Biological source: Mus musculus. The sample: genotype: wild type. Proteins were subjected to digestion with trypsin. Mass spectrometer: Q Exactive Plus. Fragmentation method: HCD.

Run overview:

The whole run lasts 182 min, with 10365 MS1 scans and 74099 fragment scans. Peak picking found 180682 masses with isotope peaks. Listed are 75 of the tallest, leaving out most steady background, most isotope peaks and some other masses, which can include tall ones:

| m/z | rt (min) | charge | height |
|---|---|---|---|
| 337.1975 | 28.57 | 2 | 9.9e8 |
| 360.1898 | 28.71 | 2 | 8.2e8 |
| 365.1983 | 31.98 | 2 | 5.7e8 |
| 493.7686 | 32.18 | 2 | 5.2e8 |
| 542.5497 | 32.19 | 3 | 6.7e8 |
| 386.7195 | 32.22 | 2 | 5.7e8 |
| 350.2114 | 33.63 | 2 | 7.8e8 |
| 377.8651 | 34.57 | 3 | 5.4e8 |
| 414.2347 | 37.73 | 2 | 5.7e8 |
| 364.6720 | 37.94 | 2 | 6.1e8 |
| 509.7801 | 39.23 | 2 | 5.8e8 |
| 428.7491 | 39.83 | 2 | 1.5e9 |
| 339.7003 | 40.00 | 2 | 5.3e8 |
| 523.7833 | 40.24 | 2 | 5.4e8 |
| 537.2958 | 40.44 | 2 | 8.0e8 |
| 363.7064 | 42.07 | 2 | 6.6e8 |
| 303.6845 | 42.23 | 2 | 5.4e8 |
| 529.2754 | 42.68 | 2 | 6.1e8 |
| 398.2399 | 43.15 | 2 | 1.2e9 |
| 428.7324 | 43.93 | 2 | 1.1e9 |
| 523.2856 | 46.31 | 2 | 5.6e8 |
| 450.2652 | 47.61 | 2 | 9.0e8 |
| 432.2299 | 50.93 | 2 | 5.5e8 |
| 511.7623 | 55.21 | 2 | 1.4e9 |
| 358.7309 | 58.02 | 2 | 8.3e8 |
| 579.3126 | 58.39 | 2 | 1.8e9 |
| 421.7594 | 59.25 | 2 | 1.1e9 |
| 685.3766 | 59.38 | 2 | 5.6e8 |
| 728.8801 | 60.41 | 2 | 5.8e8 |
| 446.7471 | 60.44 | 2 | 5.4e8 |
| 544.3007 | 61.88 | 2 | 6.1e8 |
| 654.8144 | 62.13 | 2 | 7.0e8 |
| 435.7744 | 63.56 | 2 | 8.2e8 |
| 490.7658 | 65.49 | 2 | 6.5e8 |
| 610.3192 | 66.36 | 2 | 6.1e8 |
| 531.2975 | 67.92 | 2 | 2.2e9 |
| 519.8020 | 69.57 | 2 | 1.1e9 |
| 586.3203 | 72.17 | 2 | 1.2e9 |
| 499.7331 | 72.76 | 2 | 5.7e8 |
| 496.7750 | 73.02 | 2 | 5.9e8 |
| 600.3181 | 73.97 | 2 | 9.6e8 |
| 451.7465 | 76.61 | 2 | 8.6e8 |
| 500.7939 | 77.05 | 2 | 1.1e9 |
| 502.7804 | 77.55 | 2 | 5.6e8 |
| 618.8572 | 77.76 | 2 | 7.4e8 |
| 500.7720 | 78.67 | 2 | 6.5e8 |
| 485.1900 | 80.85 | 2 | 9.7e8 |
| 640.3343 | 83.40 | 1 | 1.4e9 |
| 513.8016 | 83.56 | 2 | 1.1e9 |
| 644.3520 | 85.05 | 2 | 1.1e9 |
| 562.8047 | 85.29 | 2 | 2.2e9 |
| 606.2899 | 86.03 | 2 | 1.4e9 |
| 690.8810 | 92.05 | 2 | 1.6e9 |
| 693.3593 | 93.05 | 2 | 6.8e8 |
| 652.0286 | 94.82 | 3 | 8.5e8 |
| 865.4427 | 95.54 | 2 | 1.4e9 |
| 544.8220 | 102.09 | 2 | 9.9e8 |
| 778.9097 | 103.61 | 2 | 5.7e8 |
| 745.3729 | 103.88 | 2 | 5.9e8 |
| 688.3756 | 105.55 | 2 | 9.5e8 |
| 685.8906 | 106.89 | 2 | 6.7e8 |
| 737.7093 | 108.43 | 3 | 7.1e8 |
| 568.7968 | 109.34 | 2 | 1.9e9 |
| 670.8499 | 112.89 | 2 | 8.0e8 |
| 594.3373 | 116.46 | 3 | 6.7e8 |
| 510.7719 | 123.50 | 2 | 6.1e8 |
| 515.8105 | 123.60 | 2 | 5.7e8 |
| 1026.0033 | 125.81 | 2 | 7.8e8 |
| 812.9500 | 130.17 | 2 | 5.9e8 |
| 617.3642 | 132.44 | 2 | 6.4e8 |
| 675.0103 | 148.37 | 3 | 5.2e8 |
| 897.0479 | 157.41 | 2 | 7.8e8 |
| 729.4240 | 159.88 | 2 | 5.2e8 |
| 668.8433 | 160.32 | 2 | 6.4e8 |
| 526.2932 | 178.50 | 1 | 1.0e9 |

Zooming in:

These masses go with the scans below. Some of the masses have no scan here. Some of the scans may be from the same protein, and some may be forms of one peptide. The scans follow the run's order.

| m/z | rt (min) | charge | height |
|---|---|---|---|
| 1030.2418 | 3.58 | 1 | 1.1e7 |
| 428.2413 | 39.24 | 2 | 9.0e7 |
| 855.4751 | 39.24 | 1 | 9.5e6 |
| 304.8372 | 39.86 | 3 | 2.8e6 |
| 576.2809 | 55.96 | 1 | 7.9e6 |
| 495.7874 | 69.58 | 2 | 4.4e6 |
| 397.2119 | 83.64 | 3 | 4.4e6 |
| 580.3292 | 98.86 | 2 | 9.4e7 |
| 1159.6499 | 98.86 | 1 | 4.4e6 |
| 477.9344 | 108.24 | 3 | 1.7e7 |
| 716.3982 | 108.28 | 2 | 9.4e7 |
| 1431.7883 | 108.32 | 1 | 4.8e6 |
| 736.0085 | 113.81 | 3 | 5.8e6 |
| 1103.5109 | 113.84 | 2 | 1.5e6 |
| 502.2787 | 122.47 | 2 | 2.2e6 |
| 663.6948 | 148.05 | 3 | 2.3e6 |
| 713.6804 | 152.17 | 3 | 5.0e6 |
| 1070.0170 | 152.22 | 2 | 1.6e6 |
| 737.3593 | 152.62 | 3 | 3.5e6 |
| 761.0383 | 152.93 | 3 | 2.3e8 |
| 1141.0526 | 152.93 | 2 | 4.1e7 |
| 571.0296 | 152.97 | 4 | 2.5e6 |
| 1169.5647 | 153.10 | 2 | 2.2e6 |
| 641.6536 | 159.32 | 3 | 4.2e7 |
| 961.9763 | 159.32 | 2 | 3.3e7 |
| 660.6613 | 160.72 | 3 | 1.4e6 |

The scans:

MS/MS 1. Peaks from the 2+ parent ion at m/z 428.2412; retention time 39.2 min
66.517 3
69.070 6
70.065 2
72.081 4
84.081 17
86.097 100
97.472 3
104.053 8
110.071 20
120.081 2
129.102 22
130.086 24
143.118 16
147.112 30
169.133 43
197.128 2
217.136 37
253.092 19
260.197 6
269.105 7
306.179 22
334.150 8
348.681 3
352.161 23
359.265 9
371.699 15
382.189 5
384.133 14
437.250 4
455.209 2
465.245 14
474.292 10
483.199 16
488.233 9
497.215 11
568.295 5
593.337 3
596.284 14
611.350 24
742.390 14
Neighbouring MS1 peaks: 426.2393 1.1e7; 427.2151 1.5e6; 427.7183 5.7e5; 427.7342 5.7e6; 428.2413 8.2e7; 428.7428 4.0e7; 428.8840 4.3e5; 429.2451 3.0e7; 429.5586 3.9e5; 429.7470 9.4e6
Leading candidate: IMHDVIK
Confidence in the match: near certain, 99%
Runners-up: none in contention
Protein: Syntaxin-binding protein 1 (Stxbp1, O08599)
Fragment ions: 72.081 is V immonium | 84.081 is K-NH3 immonium | 86.097 is L/I immonium | 104.053 is M immonium | 110.071 is H immonium | 129.102 is y1-H2O | 130.086 is y1-NH3 | 147.112 is y1 | 217.136 is a2 | 253.092 is internal HD | 260.197 is y2 | 269.105 is internal MH | 306.179 is y5++ | 352.161 is internal HDV | 359.265 is y3 | 371.699 is y6++ | 382.189 is b3 | 384.133 is internal MHD | 465.245 is internal HDVI | 474.292 is y4 | 483.199 is internal MHDV | 497.215 is b4 | 593.337 is y5-H2O | 596.284 is b5 | 611.350 is y5 | 742.390 is y6

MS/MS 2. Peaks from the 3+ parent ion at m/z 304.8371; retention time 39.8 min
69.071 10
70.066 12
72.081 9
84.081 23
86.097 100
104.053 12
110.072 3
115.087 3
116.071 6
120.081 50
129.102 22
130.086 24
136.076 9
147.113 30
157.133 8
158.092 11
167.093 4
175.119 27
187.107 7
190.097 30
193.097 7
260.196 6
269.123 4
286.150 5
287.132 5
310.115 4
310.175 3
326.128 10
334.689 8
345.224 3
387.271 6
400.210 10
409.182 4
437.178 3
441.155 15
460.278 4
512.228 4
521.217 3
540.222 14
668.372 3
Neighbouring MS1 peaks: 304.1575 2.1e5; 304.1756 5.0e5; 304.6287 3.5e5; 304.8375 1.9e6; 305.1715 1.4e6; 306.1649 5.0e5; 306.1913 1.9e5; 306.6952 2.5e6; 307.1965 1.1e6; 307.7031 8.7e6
Against scan 1, this peptide measures about 57.02 Da heavier. Recurring here: that scan's y1 and y2. Moved by the same mass, divided by the ion's charge: that scan's y5 to 668.372, y5++ to 334.689, y6++ to 400.210.
Leading candidate: IMH[Carbamidomethyl]DVIK
Confidence in the match: likely, 65%
Runners-up: IMHD[Carbamidomethyl]VIK, long shot, 5%; something unlisted, long shot, 30%
These differ only in where the modification sits.
Protein: Syntaxin-binding protein 1 (Stxbp1, O08599), if the peptide is right
Fragment ions, taking the likeliest candidate: 72.081 is V immonium | 84.081 is K-NH3 immonium | 86.097 is L/I immonium | 104.053 is M immonium | 110.072 is H immonium | 129.102 is y1-H2O | 130.086 is y1-NH3 | 147.113 is y1 | 260.196 is y2 | 334.689 is y5++ | 400.210 is y6++ | 409.182 is internal H[Carbamidomethyl]DV | 441.155 is internal MH[Carbamidomethyl]D | 540.222 is internal MH[Carbamidomethyl]DV | 668.372 is y5

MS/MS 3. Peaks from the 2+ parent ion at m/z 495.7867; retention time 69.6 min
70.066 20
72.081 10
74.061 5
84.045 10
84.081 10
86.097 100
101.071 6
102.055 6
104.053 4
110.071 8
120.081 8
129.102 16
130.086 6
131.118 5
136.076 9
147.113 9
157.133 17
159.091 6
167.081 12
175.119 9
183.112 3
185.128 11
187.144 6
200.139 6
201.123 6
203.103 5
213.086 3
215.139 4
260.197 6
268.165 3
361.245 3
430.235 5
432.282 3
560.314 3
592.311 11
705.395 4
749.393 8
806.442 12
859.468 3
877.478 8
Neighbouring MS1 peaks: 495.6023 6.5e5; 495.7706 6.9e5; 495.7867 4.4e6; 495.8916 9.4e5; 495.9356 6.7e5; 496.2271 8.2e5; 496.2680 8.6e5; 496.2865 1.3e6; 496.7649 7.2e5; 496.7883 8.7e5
Leading candidate: IATLC[Carbamidomethyl]ATLK
Confidence in the match: near certain, 99%
Runners-up: none in contention
Protein: Syntaxin-binding protein 1 (Stxbp1, O08599)
Fragment ions: 74.061 is T immonium | 84.081 is K-NH3 immonium | 86.097 is L/I immonium | 129.102 is y1-H2O | 130.086 is y1-NH3 | 147.113 is y1 | 157.133 is a2 | 185.128 is b2 | 187.144 is internal TL-CO | 215.139 is internal TL | 260.197 is y2 | 268.165 is b3-H2O | 361.245 is y3 | 430.235 is y8-H2O++ | 432.282 is y4 | 592.311 is y5 | 705.395 is y6 | 806.442 is y7 | 859.468 is y8-H2O | 877.478 is y8

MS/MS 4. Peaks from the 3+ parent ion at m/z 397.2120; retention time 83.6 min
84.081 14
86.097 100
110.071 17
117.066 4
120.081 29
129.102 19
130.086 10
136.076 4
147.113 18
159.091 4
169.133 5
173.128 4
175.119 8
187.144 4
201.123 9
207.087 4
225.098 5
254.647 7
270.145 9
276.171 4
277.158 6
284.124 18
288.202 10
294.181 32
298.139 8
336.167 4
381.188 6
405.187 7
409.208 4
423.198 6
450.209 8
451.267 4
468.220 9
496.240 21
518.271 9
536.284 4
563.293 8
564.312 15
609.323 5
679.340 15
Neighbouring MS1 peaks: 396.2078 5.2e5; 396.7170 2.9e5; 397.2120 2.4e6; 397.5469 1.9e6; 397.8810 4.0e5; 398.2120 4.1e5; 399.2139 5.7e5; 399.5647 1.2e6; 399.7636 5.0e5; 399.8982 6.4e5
Leading candidate: [Carbamidomethyl]-SVHSLISDFK
Confidence in the match: toss-up, 60%
Runners-up: SVH[Carbamidomethyl]SLISDFK, long shot, 15%; something unlisted, long shot, 25%
These differ only in where the modification sits.
Protein: Syntaxin-binding protein 1 (Stxbp1, O08599), if the peptide is right
Fragment ions, taking the likeliest candidate: 84.081 is K-NH3 immonium | 86.097 is L/I immonium | 110.071 is H immonium | 117.066 is a1 | 120.081 is F immonium | 129.102 is y1-H2O | 130.086 is y1-NH3 | 147.113 is y1 | 173.128 is internal SL-CO | 201.123 is internal SL | 207.087 is internal HS-H2O | 225.098 is internal HS | 276.171 is y2-H2O | 294.181 is y2 | 381.188 is b3 | 409.208 is y3 | 450.209 is b4-H2O | 451.267 is internal HSLI | 468.220 is b4 | 496.240 is y4 | 563.293 is b5-H2O | 609.323 is y5

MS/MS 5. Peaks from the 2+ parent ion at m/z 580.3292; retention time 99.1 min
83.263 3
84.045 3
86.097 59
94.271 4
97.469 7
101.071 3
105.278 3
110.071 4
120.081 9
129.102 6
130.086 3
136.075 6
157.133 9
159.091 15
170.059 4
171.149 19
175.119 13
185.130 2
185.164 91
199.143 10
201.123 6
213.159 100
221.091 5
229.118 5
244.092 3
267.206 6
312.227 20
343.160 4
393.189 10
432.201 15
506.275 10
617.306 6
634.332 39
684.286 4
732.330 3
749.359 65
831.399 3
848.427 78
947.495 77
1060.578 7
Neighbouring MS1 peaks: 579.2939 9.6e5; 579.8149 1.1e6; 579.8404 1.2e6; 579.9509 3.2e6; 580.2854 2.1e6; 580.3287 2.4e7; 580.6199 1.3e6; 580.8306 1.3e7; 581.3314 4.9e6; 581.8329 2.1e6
Leading candidate: VLVVDQLSMR
Confidence in the match: near certain, 99%
Runners-up: none in contention
Protein: Syntaxin-binding protein 1 (Stxbp1, O08599)
Fragment ions: 84.045 is Q-NH3 immonium | 86.097 is L/I immonium | 101.071 is Q immonium | 171.149 is internal VV-CO | 175.119 is y1 | 185.164 is a2 | 199.143 is internal VV | 201.123 is internal LS | 213.159 is b2 | 244.092 is internal DQ | 312.227 is b3 | 343.160 is internal VDQ | 393.189 is y3 | 506.275 is y4 | 617.306 is y5-NH3 | 634.332 is y5 | 732.330 is y6-NH3 | 749.359 is y6 | 831.399 is y7-NH3 | 848.427 is y7 | 947.495 is y8 | 1060.578 is y9

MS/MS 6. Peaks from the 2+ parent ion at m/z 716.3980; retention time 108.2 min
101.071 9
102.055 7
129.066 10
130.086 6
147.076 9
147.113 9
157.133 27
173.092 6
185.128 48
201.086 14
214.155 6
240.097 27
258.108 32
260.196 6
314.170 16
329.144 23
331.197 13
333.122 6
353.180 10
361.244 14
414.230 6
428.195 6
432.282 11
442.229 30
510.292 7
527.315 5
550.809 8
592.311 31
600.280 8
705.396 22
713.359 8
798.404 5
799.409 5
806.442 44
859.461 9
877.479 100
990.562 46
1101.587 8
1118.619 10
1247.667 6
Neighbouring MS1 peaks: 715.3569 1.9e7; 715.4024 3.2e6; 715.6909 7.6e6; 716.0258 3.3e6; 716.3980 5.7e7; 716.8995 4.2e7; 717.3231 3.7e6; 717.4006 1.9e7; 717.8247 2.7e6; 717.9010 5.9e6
Compared with scan 3, the neutral mass is about 441.22 Da heavier. Shared peaks include that scan's y1, y2, y3, y4, y5, y6, y7 and y8.
Leading candidate: LAEQIATLC[Carbamidomethyl]ATLK
Confidence in the match: near certain, 99%
Runners-up: none in contention
Protein: Syntaxin-binding protein 1 (Stxbp1, O08599)
Fragment ions: 101.071 is Q immonium | 102.055 is E immonium | 130.086 is y1-NH3 | 147.113 is y1 | 157.133 is a2 | 173.092 is internal AT | 185.128 is b2 | 201.086 is internal AE | 240.097 is internal EQ-H2O | 258.108 is internal EQ | 260.196 is y2 | 314.170 is b3 | 329.144 is internal AEQ | 333.122 is internal C[Carbamidomethyl]AT | 361.244 is y3 | 432.282 is y4 | 442.229 is b4 | 550.809 is y10-H2O++ | 592.311 is y5 | 705.396 is y6 | 806.442 is y7 | 859.461 is y8-H2O | 877.479 is y8 | 990.562 is y9 | 1101.587 is y10-NH3 | 1118.619 is y10 | 1247.667 is y11

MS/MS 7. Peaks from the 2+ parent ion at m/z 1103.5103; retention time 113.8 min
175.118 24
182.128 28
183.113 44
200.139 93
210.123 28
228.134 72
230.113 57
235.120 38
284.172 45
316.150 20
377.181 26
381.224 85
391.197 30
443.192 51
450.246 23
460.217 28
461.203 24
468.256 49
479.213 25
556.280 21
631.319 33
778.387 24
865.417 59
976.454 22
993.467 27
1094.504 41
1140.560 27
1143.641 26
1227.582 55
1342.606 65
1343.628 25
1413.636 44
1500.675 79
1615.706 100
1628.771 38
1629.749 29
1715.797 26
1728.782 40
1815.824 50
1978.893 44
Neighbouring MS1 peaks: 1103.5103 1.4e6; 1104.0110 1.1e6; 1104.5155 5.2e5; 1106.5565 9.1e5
Leading candidate: QVYSLDSADSFQSFYSPHK
Confidence in the match: near certain, 99%
Runners-up: none in contention
Protein: Syntaxin-binding protein 1 (Stxbp1, O08599)
Fragment ions: 200.139 is a2 | 210.123 is b2-H2O | 228.134 is b2 | 235.120 is internal PH | 284.172 is y2 | 316.150 is internal SLD | 381.224 is y3 | 391.197 is b3 | 450.246 is y4-H2O | 460.217 is b4-H2O | 461.203 is b4-NH3 | 468.256 is y4 | 479.213 is internal YSLD | 631.319 is y5 | 778.387 is y6 | 865.417 is y7 | 976.454 is y8-NH3 | 993.467 is y8 | 1094.504 is p-H2O++ | 1227.582 is y10 | 1342.606 is y11 | 1413.636 is y12 | 1500.675 is y13 | 1615.706 is y14 | 1728.782 is y15 | 1815.824 is y16 | 1978.893 is y17

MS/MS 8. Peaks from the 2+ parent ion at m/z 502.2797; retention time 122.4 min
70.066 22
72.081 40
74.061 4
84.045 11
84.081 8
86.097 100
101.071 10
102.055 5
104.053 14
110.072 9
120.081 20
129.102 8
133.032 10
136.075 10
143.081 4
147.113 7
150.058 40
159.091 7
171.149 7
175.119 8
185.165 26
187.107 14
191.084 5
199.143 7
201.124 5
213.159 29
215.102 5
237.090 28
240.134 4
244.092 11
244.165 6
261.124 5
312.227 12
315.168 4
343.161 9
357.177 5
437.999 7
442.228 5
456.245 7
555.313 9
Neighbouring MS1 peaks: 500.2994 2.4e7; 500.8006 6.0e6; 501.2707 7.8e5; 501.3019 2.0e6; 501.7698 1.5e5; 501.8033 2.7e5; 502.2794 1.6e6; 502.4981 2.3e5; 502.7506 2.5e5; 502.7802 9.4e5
Against scan 5, the neutral mass is about 156.10 Da lighter. Shared peaks include scan 5's b2 and b3. Moved by the same mass: scan 5's y3 to 237.090 (y2 here).
Leading candidate: VLVVDQLSM
Confidence in the match: very likely, 95%
Runners-up: none in contention
Protein: Syntaxin-binding protein 1 (Stxbp1, O08599)
Fragment ions: 72.081 is V immonium | 84.045 is Q-NH3 immonium | 86.097 is L/I immonium | 101.071 is Q immonium | 104.053 is M immonium | 150.058 is y1 | 171.149 is internal VV-CO | 185.165 is a2 | 187.107 is internal VD-CO | 199.143 is internal VV | 201.124 is internal LS | 213.159 is b2 | 215.102 is internal VD | 237.090 is y2 | 244.092 is internal DQ | 312.227 is b3 | 343.161 is internal VDQ | 357.177 is internal DQL | 442.228 is internal VVDQ | 456.245 is internal VDQL

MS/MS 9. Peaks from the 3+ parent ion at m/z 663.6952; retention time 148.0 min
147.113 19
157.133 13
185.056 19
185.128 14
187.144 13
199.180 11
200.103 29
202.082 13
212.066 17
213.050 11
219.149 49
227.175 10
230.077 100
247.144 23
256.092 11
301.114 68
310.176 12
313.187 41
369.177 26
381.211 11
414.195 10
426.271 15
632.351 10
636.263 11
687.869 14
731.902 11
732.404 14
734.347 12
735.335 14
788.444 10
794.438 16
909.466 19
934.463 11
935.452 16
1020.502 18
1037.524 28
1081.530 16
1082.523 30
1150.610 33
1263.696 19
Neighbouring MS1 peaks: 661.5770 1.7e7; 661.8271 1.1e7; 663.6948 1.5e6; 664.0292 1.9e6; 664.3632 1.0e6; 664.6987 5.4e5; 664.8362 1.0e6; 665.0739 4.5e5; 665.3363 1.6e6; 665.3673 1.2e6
Leading candidate: DNALLAQLIQDK[Carbamidomethyl]LDAYK
Confidence in the match: toss-up, 60%
Runners-up: DNALLAQLIQDKLD[Carbamidomethyl]AYK, long shot, 10%; something unlisted, long shot, 30%
These differ only in where the modification sits.
Protein: Syntaxin-binding protein 1 (Stxbp1, O08599), if the peptide is right
Fragment ions, taking the likeliest candidate: 147.113 is y1 | 157.133 is internal AL-CO | 185.128 is internal AL | 199.180 is internal LL-CO | 200.103 is internal AQ | 202.082 is a2 | 212.066 is b2-H2O | 213.050 is b2-NH3 | 227.175 is internal LL | 230.077 is b2 | 301.114 is b3 | 310.176 is y2 | 313.187 is internal LAQ | 381.211 is y3 | 414.195 is b4 | 426.271 is internal LLAQ | 632.351 is y10++ | 687.869 is y11-NH3++ | 731.902 is y12++ | 732.404 is y12++ 13C | 788.444 is y13++ | 794.438 is y6 | 909.466 is y7 | 1020.502 is y8-NH3 | 1037.524 is y8 | 1150.610 is y9 | 1263.696 is y10

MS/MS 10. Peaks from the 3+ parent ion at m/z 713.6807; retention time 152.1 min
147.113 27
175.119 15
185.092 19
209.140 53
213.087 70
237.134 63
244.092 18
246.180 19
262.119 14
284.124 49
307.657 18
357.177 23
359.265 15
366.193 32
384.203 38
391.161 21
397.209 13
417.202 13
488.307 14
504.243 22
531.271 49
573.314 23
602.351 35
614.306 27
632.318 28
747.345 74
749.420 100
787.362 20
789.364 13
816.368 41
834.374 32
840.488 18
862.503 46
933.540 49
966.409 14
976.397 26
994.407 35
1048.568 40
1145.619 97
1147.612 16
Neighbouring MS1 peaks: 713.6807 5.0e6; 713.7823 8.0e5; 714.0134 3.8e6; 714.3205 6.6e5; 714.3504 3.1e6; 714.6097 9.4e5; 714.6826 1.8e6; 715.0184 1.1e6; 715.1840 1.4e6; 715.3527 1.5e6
Leading candidate: HVFFTDSC[Carbamidomethyl]PDALFNELVK
Confidence in the match: near certain, 99%
Runners-up: none in contention
Protein: Syntaxin-binding protein 1 (Stxbp1, O08599)
Fragment ions: 147.113 is y1 | 185.092 is internal PD-CO | 209.140 is a2 | 213.087 is internal PD | 237.134 is b2 | 244.092 is internal NE | 246.180 is y2 | 262.119 is internal FN | 284.124 is internal PDA | 307.657 is b5-H2O++ | 357.177 is internal NEL | 359.265 is y3 | 366.193 is b3-H2O | 384.203 is b3 | 391.161 is internal FNE | 397.209 is internal PDAL | 488.307 is y4 | 504.243 is internal LFNE | 531.271 is b4 | 573.314 is y10++ | 602.351 is y5 | 614.306 is b5-H2O | 632.318 is b5 | 747.345 is b6 | 749.420 is y6 | 816.368 is b7-H2O | 834.374 is b7 | 862.503 is y7 | 933.540 is y8 | 966.409 is a8 | 976.397 is b8-H2O | 994.407 is b8 | 1048.568 is y9 | 1145.619 is y10

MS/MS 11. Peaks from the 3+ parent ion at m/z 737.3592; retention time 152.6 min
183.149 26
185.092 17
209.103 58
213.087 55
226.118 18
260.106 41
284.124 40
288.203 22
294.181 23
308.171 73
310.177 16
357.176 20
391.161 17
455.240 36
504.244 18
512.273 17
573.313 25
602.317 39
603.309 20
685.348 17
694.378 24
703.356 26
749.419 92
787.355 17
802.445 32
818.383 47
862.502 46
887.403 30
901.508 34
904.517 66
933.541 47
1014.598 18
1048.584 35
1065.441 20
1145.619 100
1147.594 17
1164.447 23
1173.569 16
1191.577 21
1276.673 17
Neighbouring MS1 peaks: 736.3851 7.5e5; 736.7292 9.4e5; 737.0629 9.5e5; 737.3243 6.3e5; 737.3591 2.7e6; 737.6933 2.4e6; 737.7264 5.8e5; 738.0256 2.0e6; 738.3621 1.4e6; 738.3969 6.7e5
Relative to scan 10, the neutral mass is about 71.04 Da heavier. Shared peaks include scan 10's y6, y7, y8, y10 and y10++. Moved by the same mass: that scan's b2 to 308.171 (b3 here), b3 to 455.240 (b4 here), b5 to 703.356 (b6 here), b6 to 818.383 (b7 here), b8 to 1065.441 (b9 here).
Leading candidate: AHVFFTDSC[Carbamidomethyl]PDALFNELVK
Confidence in the match: near certain, 99%
Runners-up: none in contention
Protein: Syntaxin-binding protein 1 (Stxbp1, O08599)
Fragment ions: 185.092 is internal PD-CO | 209.103 is b2 | 213.087 is internal PD | 284.124 is internal PDA | 308.171 is b3 | 357.176 is internal NEL | 391.161 is internal FNE | 455.240 is b4 | 504.244 is internal LFNE | 573.313 is y10++ | 685.348 is b6-H2O | 703.356 is b6 | 749.419 is y6 | 818.383 is b7 | 862.502 is y7 | 887.403 is b8-H2O | 933.541 is y8 | 1065.441 is b9 | 1145.619 is y10

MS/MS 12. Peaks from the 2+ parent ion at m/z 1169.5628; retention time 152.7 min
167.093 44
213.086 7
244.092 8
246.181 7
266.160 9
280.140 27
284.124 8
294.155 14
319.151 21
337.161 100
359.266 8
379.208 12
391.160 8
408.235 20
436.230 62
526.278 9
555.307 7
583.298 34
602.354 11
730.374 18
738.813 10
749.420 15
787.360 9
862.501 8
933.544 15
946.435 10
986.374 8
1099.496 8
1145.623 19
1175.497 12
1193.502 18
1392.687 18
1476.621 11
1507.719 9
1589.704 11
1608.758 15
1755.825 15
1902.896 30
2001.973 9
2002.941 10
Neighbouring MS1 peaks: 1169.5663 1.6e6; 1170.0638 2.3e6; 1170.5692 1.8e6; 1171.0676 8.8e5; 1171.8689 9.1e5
Leading candidate: [Carbamidomethyl]-AAHVFFTDSC[Carbamidomethyl]PDALFNELVK
Confidence in the match: toss-up, 45%
Runners-up: AAH[Carbamidomethyl]VFFTDSC[Carbamidomethyl]PDALFNELVK, long shot, 25%; something unlisted, long shot, 30%
These differ only in where the modification sits.
Protein: Syntaxin-binding protein 1 (Stxbp1, O08599), if the peptide is right
Fragment ions, taking the likeliest candidate: 213.086 is internal PD | 244.092 is internal NE | 246.181 is y2 | 284.124 is internal PDA | 319.151 is b3-H2O | 337.161 is b3 | 359.266 is y3 | 391.160 is internal FNE | 408.235 is a4 | 436.230 is b4 | 555.307 is a5 | 583.298 is b5 | 602.354 is y5 | 730.374 is b6 | 738.813 is b13++ | 749.420 is y6 | 862.501 is y7 | 933.544 is y8 | 946.435 is b8 | 1145.623 is y10 | 1175.497 is b10-H2O | 1193.502 is b10 | 1392.687 is y12 | 1476.621 is b13 | 1507.719 is y13 | 1589.704 is b14 | 1608.758 is y14 | 1755.825 is y15 | 1902.896 is y16 | 2001.973 is y17

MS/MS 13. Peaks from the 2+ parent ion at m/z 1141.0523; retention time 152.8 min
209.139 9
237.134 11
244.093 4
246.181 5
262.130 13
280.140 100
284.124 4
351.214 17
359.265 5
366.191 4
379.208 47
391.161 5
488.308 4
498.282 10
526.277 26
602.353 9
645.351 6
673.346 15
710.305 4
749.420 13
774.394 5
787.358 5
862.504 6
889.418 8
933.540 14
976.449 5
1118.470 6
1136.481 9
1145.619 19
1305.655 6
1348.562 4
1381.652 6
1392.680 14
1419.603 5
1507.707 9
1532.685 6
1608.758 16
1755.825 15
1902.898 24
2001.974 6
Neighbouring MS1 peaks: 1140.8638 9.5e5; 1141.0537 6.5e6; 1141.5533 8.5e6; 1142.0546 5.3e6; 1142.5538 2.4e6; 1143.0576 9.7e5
Compared with scan 11, this peptide measures about 71.03 Da heavier. Shared peaks include scan 11's y6, y7, y8 and y10. Shifted by that mass: that scan's b2 to 280.140 (b3 here), b3 to 379.208 (b4 here), b4 to 526.277 (b5 here), b6 to 774.394 (b7 here), b7 to 889.418 (b8 here).
Leading candidate: AAHVFFTDSC[Carbamidomethyl]PDALFNELVK
Confidence in the match: near certain, 99%
Runners-up: none in contention
Protein: Syntaxin-binding protein 1 (Stxbp1, O08599)
Fragment ions: 209.139 is internal HV-CO | 237.134 is internal HV | 244.093 is internal NE | 246.181 is y2 | 262.130 is b3-H2O | 280.140 is b3 | 284.124 is internal PDA | 351.214 is a4 | 359.265 is y3 | 379.208 is b4 | 391.161 is internal FNE | 488.308 is y4 | 498.282 is a5 | 526.277 is b5 | 602.353 is y5 | 645.351 is a6 | 673.346 is b6 | 710.305 is b13++ | 749.420 is y6 | 774.394 is b7 | 862.504 is y7 | 889.418 is b8 | 933.540 is y8 | 976.449 is b9 | 1118.470 is b10-H2O | 1136.481 is b10 | 1145.619 is y10 | 1305.655 is y11 | 1348.562 is b12 | 1392.680 is y12 | 1419.603 is b13 | 1507.707 is y13 | 1532.685 is b14 | 1608.758 is y14 | 1755.825 is y15 | 1902.898 is y16 | 2001.974 is y17

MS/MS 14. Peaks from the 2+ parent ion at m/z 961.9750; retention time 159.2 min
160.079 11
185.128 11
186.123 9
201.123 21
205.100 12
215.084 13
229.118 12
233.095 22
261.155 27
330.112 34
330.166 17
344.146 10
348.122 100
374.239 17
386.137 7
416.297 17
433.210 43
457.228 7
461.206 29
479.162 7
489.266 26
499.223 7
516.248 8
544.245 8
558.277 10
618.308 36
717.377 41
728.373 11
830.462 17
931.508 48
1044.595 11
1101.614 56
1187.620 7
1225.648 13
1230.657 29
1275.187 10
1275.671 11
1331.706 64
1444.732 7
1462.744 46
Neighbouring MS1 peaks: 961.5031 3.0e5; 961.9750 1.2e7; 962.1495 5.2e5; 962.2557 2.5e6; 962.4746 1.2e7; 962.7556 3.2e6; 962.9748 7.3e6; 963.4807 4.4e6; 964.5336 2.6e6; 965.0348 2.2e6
Leading candidate: MTDIMTEGITIVEDINK
Confidence in the match: near certain, 99%
Runners-up: none in contention
Protein: Syntaxin-binding protein 1 (Stxbp1, O08599)
Fragment ions: 201.123 is internal DI-CO | 205.100 is a2 | 215.084 is b2-H2O | 229.118 is internal DI | 233.095 is b2 | 261.155 is y2 | 330.112 is b3-H2O | 330.166 is internal TDI | 344.146 is internal VED | 348.122 is b3 | 374.239 is y3 | 433.210 is a4 | 457.228 is internal IVED | 461.206 is b4 | 489.266 is y4 | 618.308 is y5 | 717.377 is y6 | 830.462 is y7 | 931.508 is y8 | 1044.595 is y9 | 1101.614 is y10 | 1230.657 is y11 | 1331.706 is y12 | 1444.732 is y13-H2O | 1462.744 is y13

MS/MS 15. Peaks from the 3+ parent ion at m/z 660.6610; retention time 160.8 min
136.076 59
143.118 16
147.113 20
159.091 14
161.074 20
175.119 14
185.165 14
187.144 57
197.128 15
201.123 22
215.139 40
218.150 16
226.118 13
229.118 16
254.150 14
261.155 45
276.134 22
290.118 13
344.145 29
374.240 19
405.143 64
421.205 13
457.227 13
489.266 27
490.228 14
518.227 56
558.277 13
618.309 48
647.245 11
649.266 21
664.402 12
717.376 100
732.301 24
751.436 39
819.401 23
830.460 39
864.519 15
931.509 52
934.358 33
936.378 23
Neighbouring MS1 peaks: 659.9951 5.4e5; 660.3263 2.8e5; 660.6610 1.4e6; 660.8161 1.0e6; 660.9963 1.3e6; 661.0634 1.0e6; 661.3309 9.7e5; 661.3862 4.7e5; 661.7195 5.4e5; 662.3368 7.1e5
Against scan 14, this peptide measures about 57.03 Da heavier. Recurring here: that scan's y2, y3, y4, y5, y6, y7 and y8. Moved by the same mass: scan 14's b2 to 290.118, b3 to 405.143, b4 to 518.227.
Leading candidate: [Carbamidomethyl]-MTDIMTEGITIVEDINK
Confidence in the match: likely, 65%
Runners-up: M[Carbamidomethyl]TDIMTEGITIVEDINK, long shot, 5%; something unlisted, long shot, 30%
These differ only in where the modification sits.
Protein: Syntaxin-binding protein 1 (Stxbp1, O08599), if the peptide is right
Fragment ions, taking the likeliest candidate: 147.113 is y1 | 161.074 is a1 | 187.144 is internal IT-CO | 197.128 is internal IT-H2O | 201.123 is internal DI-CO | 215.139 is internal IT | 229.118 is internal DI | 261.155 is y2 | 290.118 is b2 | 344.145 is internal VED | 374.240 is y3 | 405.143 is b3 | 457.227 is internal IVED | 489.266 is y4 | 518.227 is b4 | 618.309 is y5 | 649.266 is b5 | 717.376 is y6 | 732.301 is b6-H2O | 830.460 is y7 | 931.509 is y8 | 936.378 is b8

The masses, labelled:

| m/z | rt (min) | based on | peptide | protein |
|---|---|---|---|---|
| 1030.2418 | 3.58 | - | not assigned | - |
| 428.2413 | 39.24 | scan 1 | IMHDVIK | Stxbp1 |
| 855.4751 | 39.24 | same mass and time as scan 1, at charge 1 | IMHDVIK | Stxbp1 |
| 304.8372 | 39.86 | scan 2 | IMH[Carbamidomethyl]DVIK (uncertain) | Stxbp1, if the peptide is right |
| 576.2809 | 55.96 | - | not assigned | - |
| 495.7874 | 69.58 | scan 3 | IATLC[Carbamidomethyl]ATLK | Stxbp1 |
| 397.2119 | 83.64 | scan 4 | [Carbamidomethyl]-SVHSLISDFK (uncertain) | Stxbp1, if the peptide is right |
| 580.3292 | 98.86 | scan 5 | VLVVDQLSMR | Stxbp1 |
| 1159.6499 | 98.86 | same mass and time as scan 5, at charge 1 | VLVVDQLSMR | Stxbp1 |
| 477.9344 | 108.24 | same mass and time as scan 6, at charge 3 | LAEQIATLC[Carbamidomethyl]ATLK | Stxbp1 |
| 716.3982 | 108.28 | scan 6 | LAEQIATLC[Carbamidomethyl]ATLK | Stxbp1 |
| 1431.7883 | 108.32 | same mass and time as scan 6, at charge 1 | LAEQIATLC[Carbamidomethyl]ATLK | Stxbp1 |
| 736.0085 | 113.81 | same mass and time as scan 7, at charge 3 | QVYSLDSADSFQSFYSPHK | Stxbp1 |
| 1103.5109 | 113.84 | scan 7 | QVYSLDSADSFQSFYSPHK | Stxbp1 |
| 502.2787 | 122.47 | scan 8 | VLVVDQLSM | Stxbp1 |
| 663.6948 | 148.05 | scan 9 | DNALLAQLIQDK[Carbamidomethyl]LDAYK (uncertain) | Stxbp1, if the peptide is right |
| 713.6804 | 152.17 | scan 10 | HVFFTDSC[Carbamidomethyl]PDALFNELVK | Stxbp1 |
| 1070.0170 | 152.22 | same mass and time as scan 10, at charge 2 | HVFFTDSC[Carbamidomethyl]PDALFNELVK | Stxbp1 |
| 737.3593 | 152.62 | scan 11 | AHVFFTDSC[Carbamidomethyl]PDALFNELVK | Stxbp1 |
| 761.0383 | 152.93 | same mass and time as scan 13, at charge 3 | AAHVFFTDSC[Carbamidomethyl]PDALFNELVK | Stxbp1 |
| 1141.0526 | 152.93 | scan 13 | AAHVFFTDSC[Carbamidomethyl]PDALFNELVK | Stxbp1 |
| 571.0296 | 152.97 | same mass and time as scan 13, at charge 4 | AAHVFFTDSC[Carbamidomethyl]PDALFNELVK | Stxbp1 |
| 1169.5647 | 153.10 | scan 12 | [Carbamidomethyl]-AAHVFFTDSC[Carbamidomethyl]PDALFNELVK (only a guess) | Stxbp1, if the peptide is right |
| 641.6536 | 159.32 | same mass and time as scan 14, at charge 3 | MTDIMTEGITIVEDINK | Stxbp1 |
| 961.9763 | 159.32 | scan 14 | MTDIMTEGITIVEDINK | Stxbp1 |
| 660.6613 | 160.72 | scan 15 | [Carbamidomethyl]-MTDIMTEGITIVEDINK (uncertain) | Stxbp1, if the peptide is right |

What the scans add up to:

- Scans 1, 3, 5, 6, 7, 8, 10, 11, 13 and 14: 10 peptides of Syntaxin-binding protein 1 (Stxbp1, O08599). These scans cover residues 14-20, 30-39, 47-63, 101-120, 143-161 and 172-184 of its 594 residues. Scans 2, 4, 9, 12 and 15 may belong here too.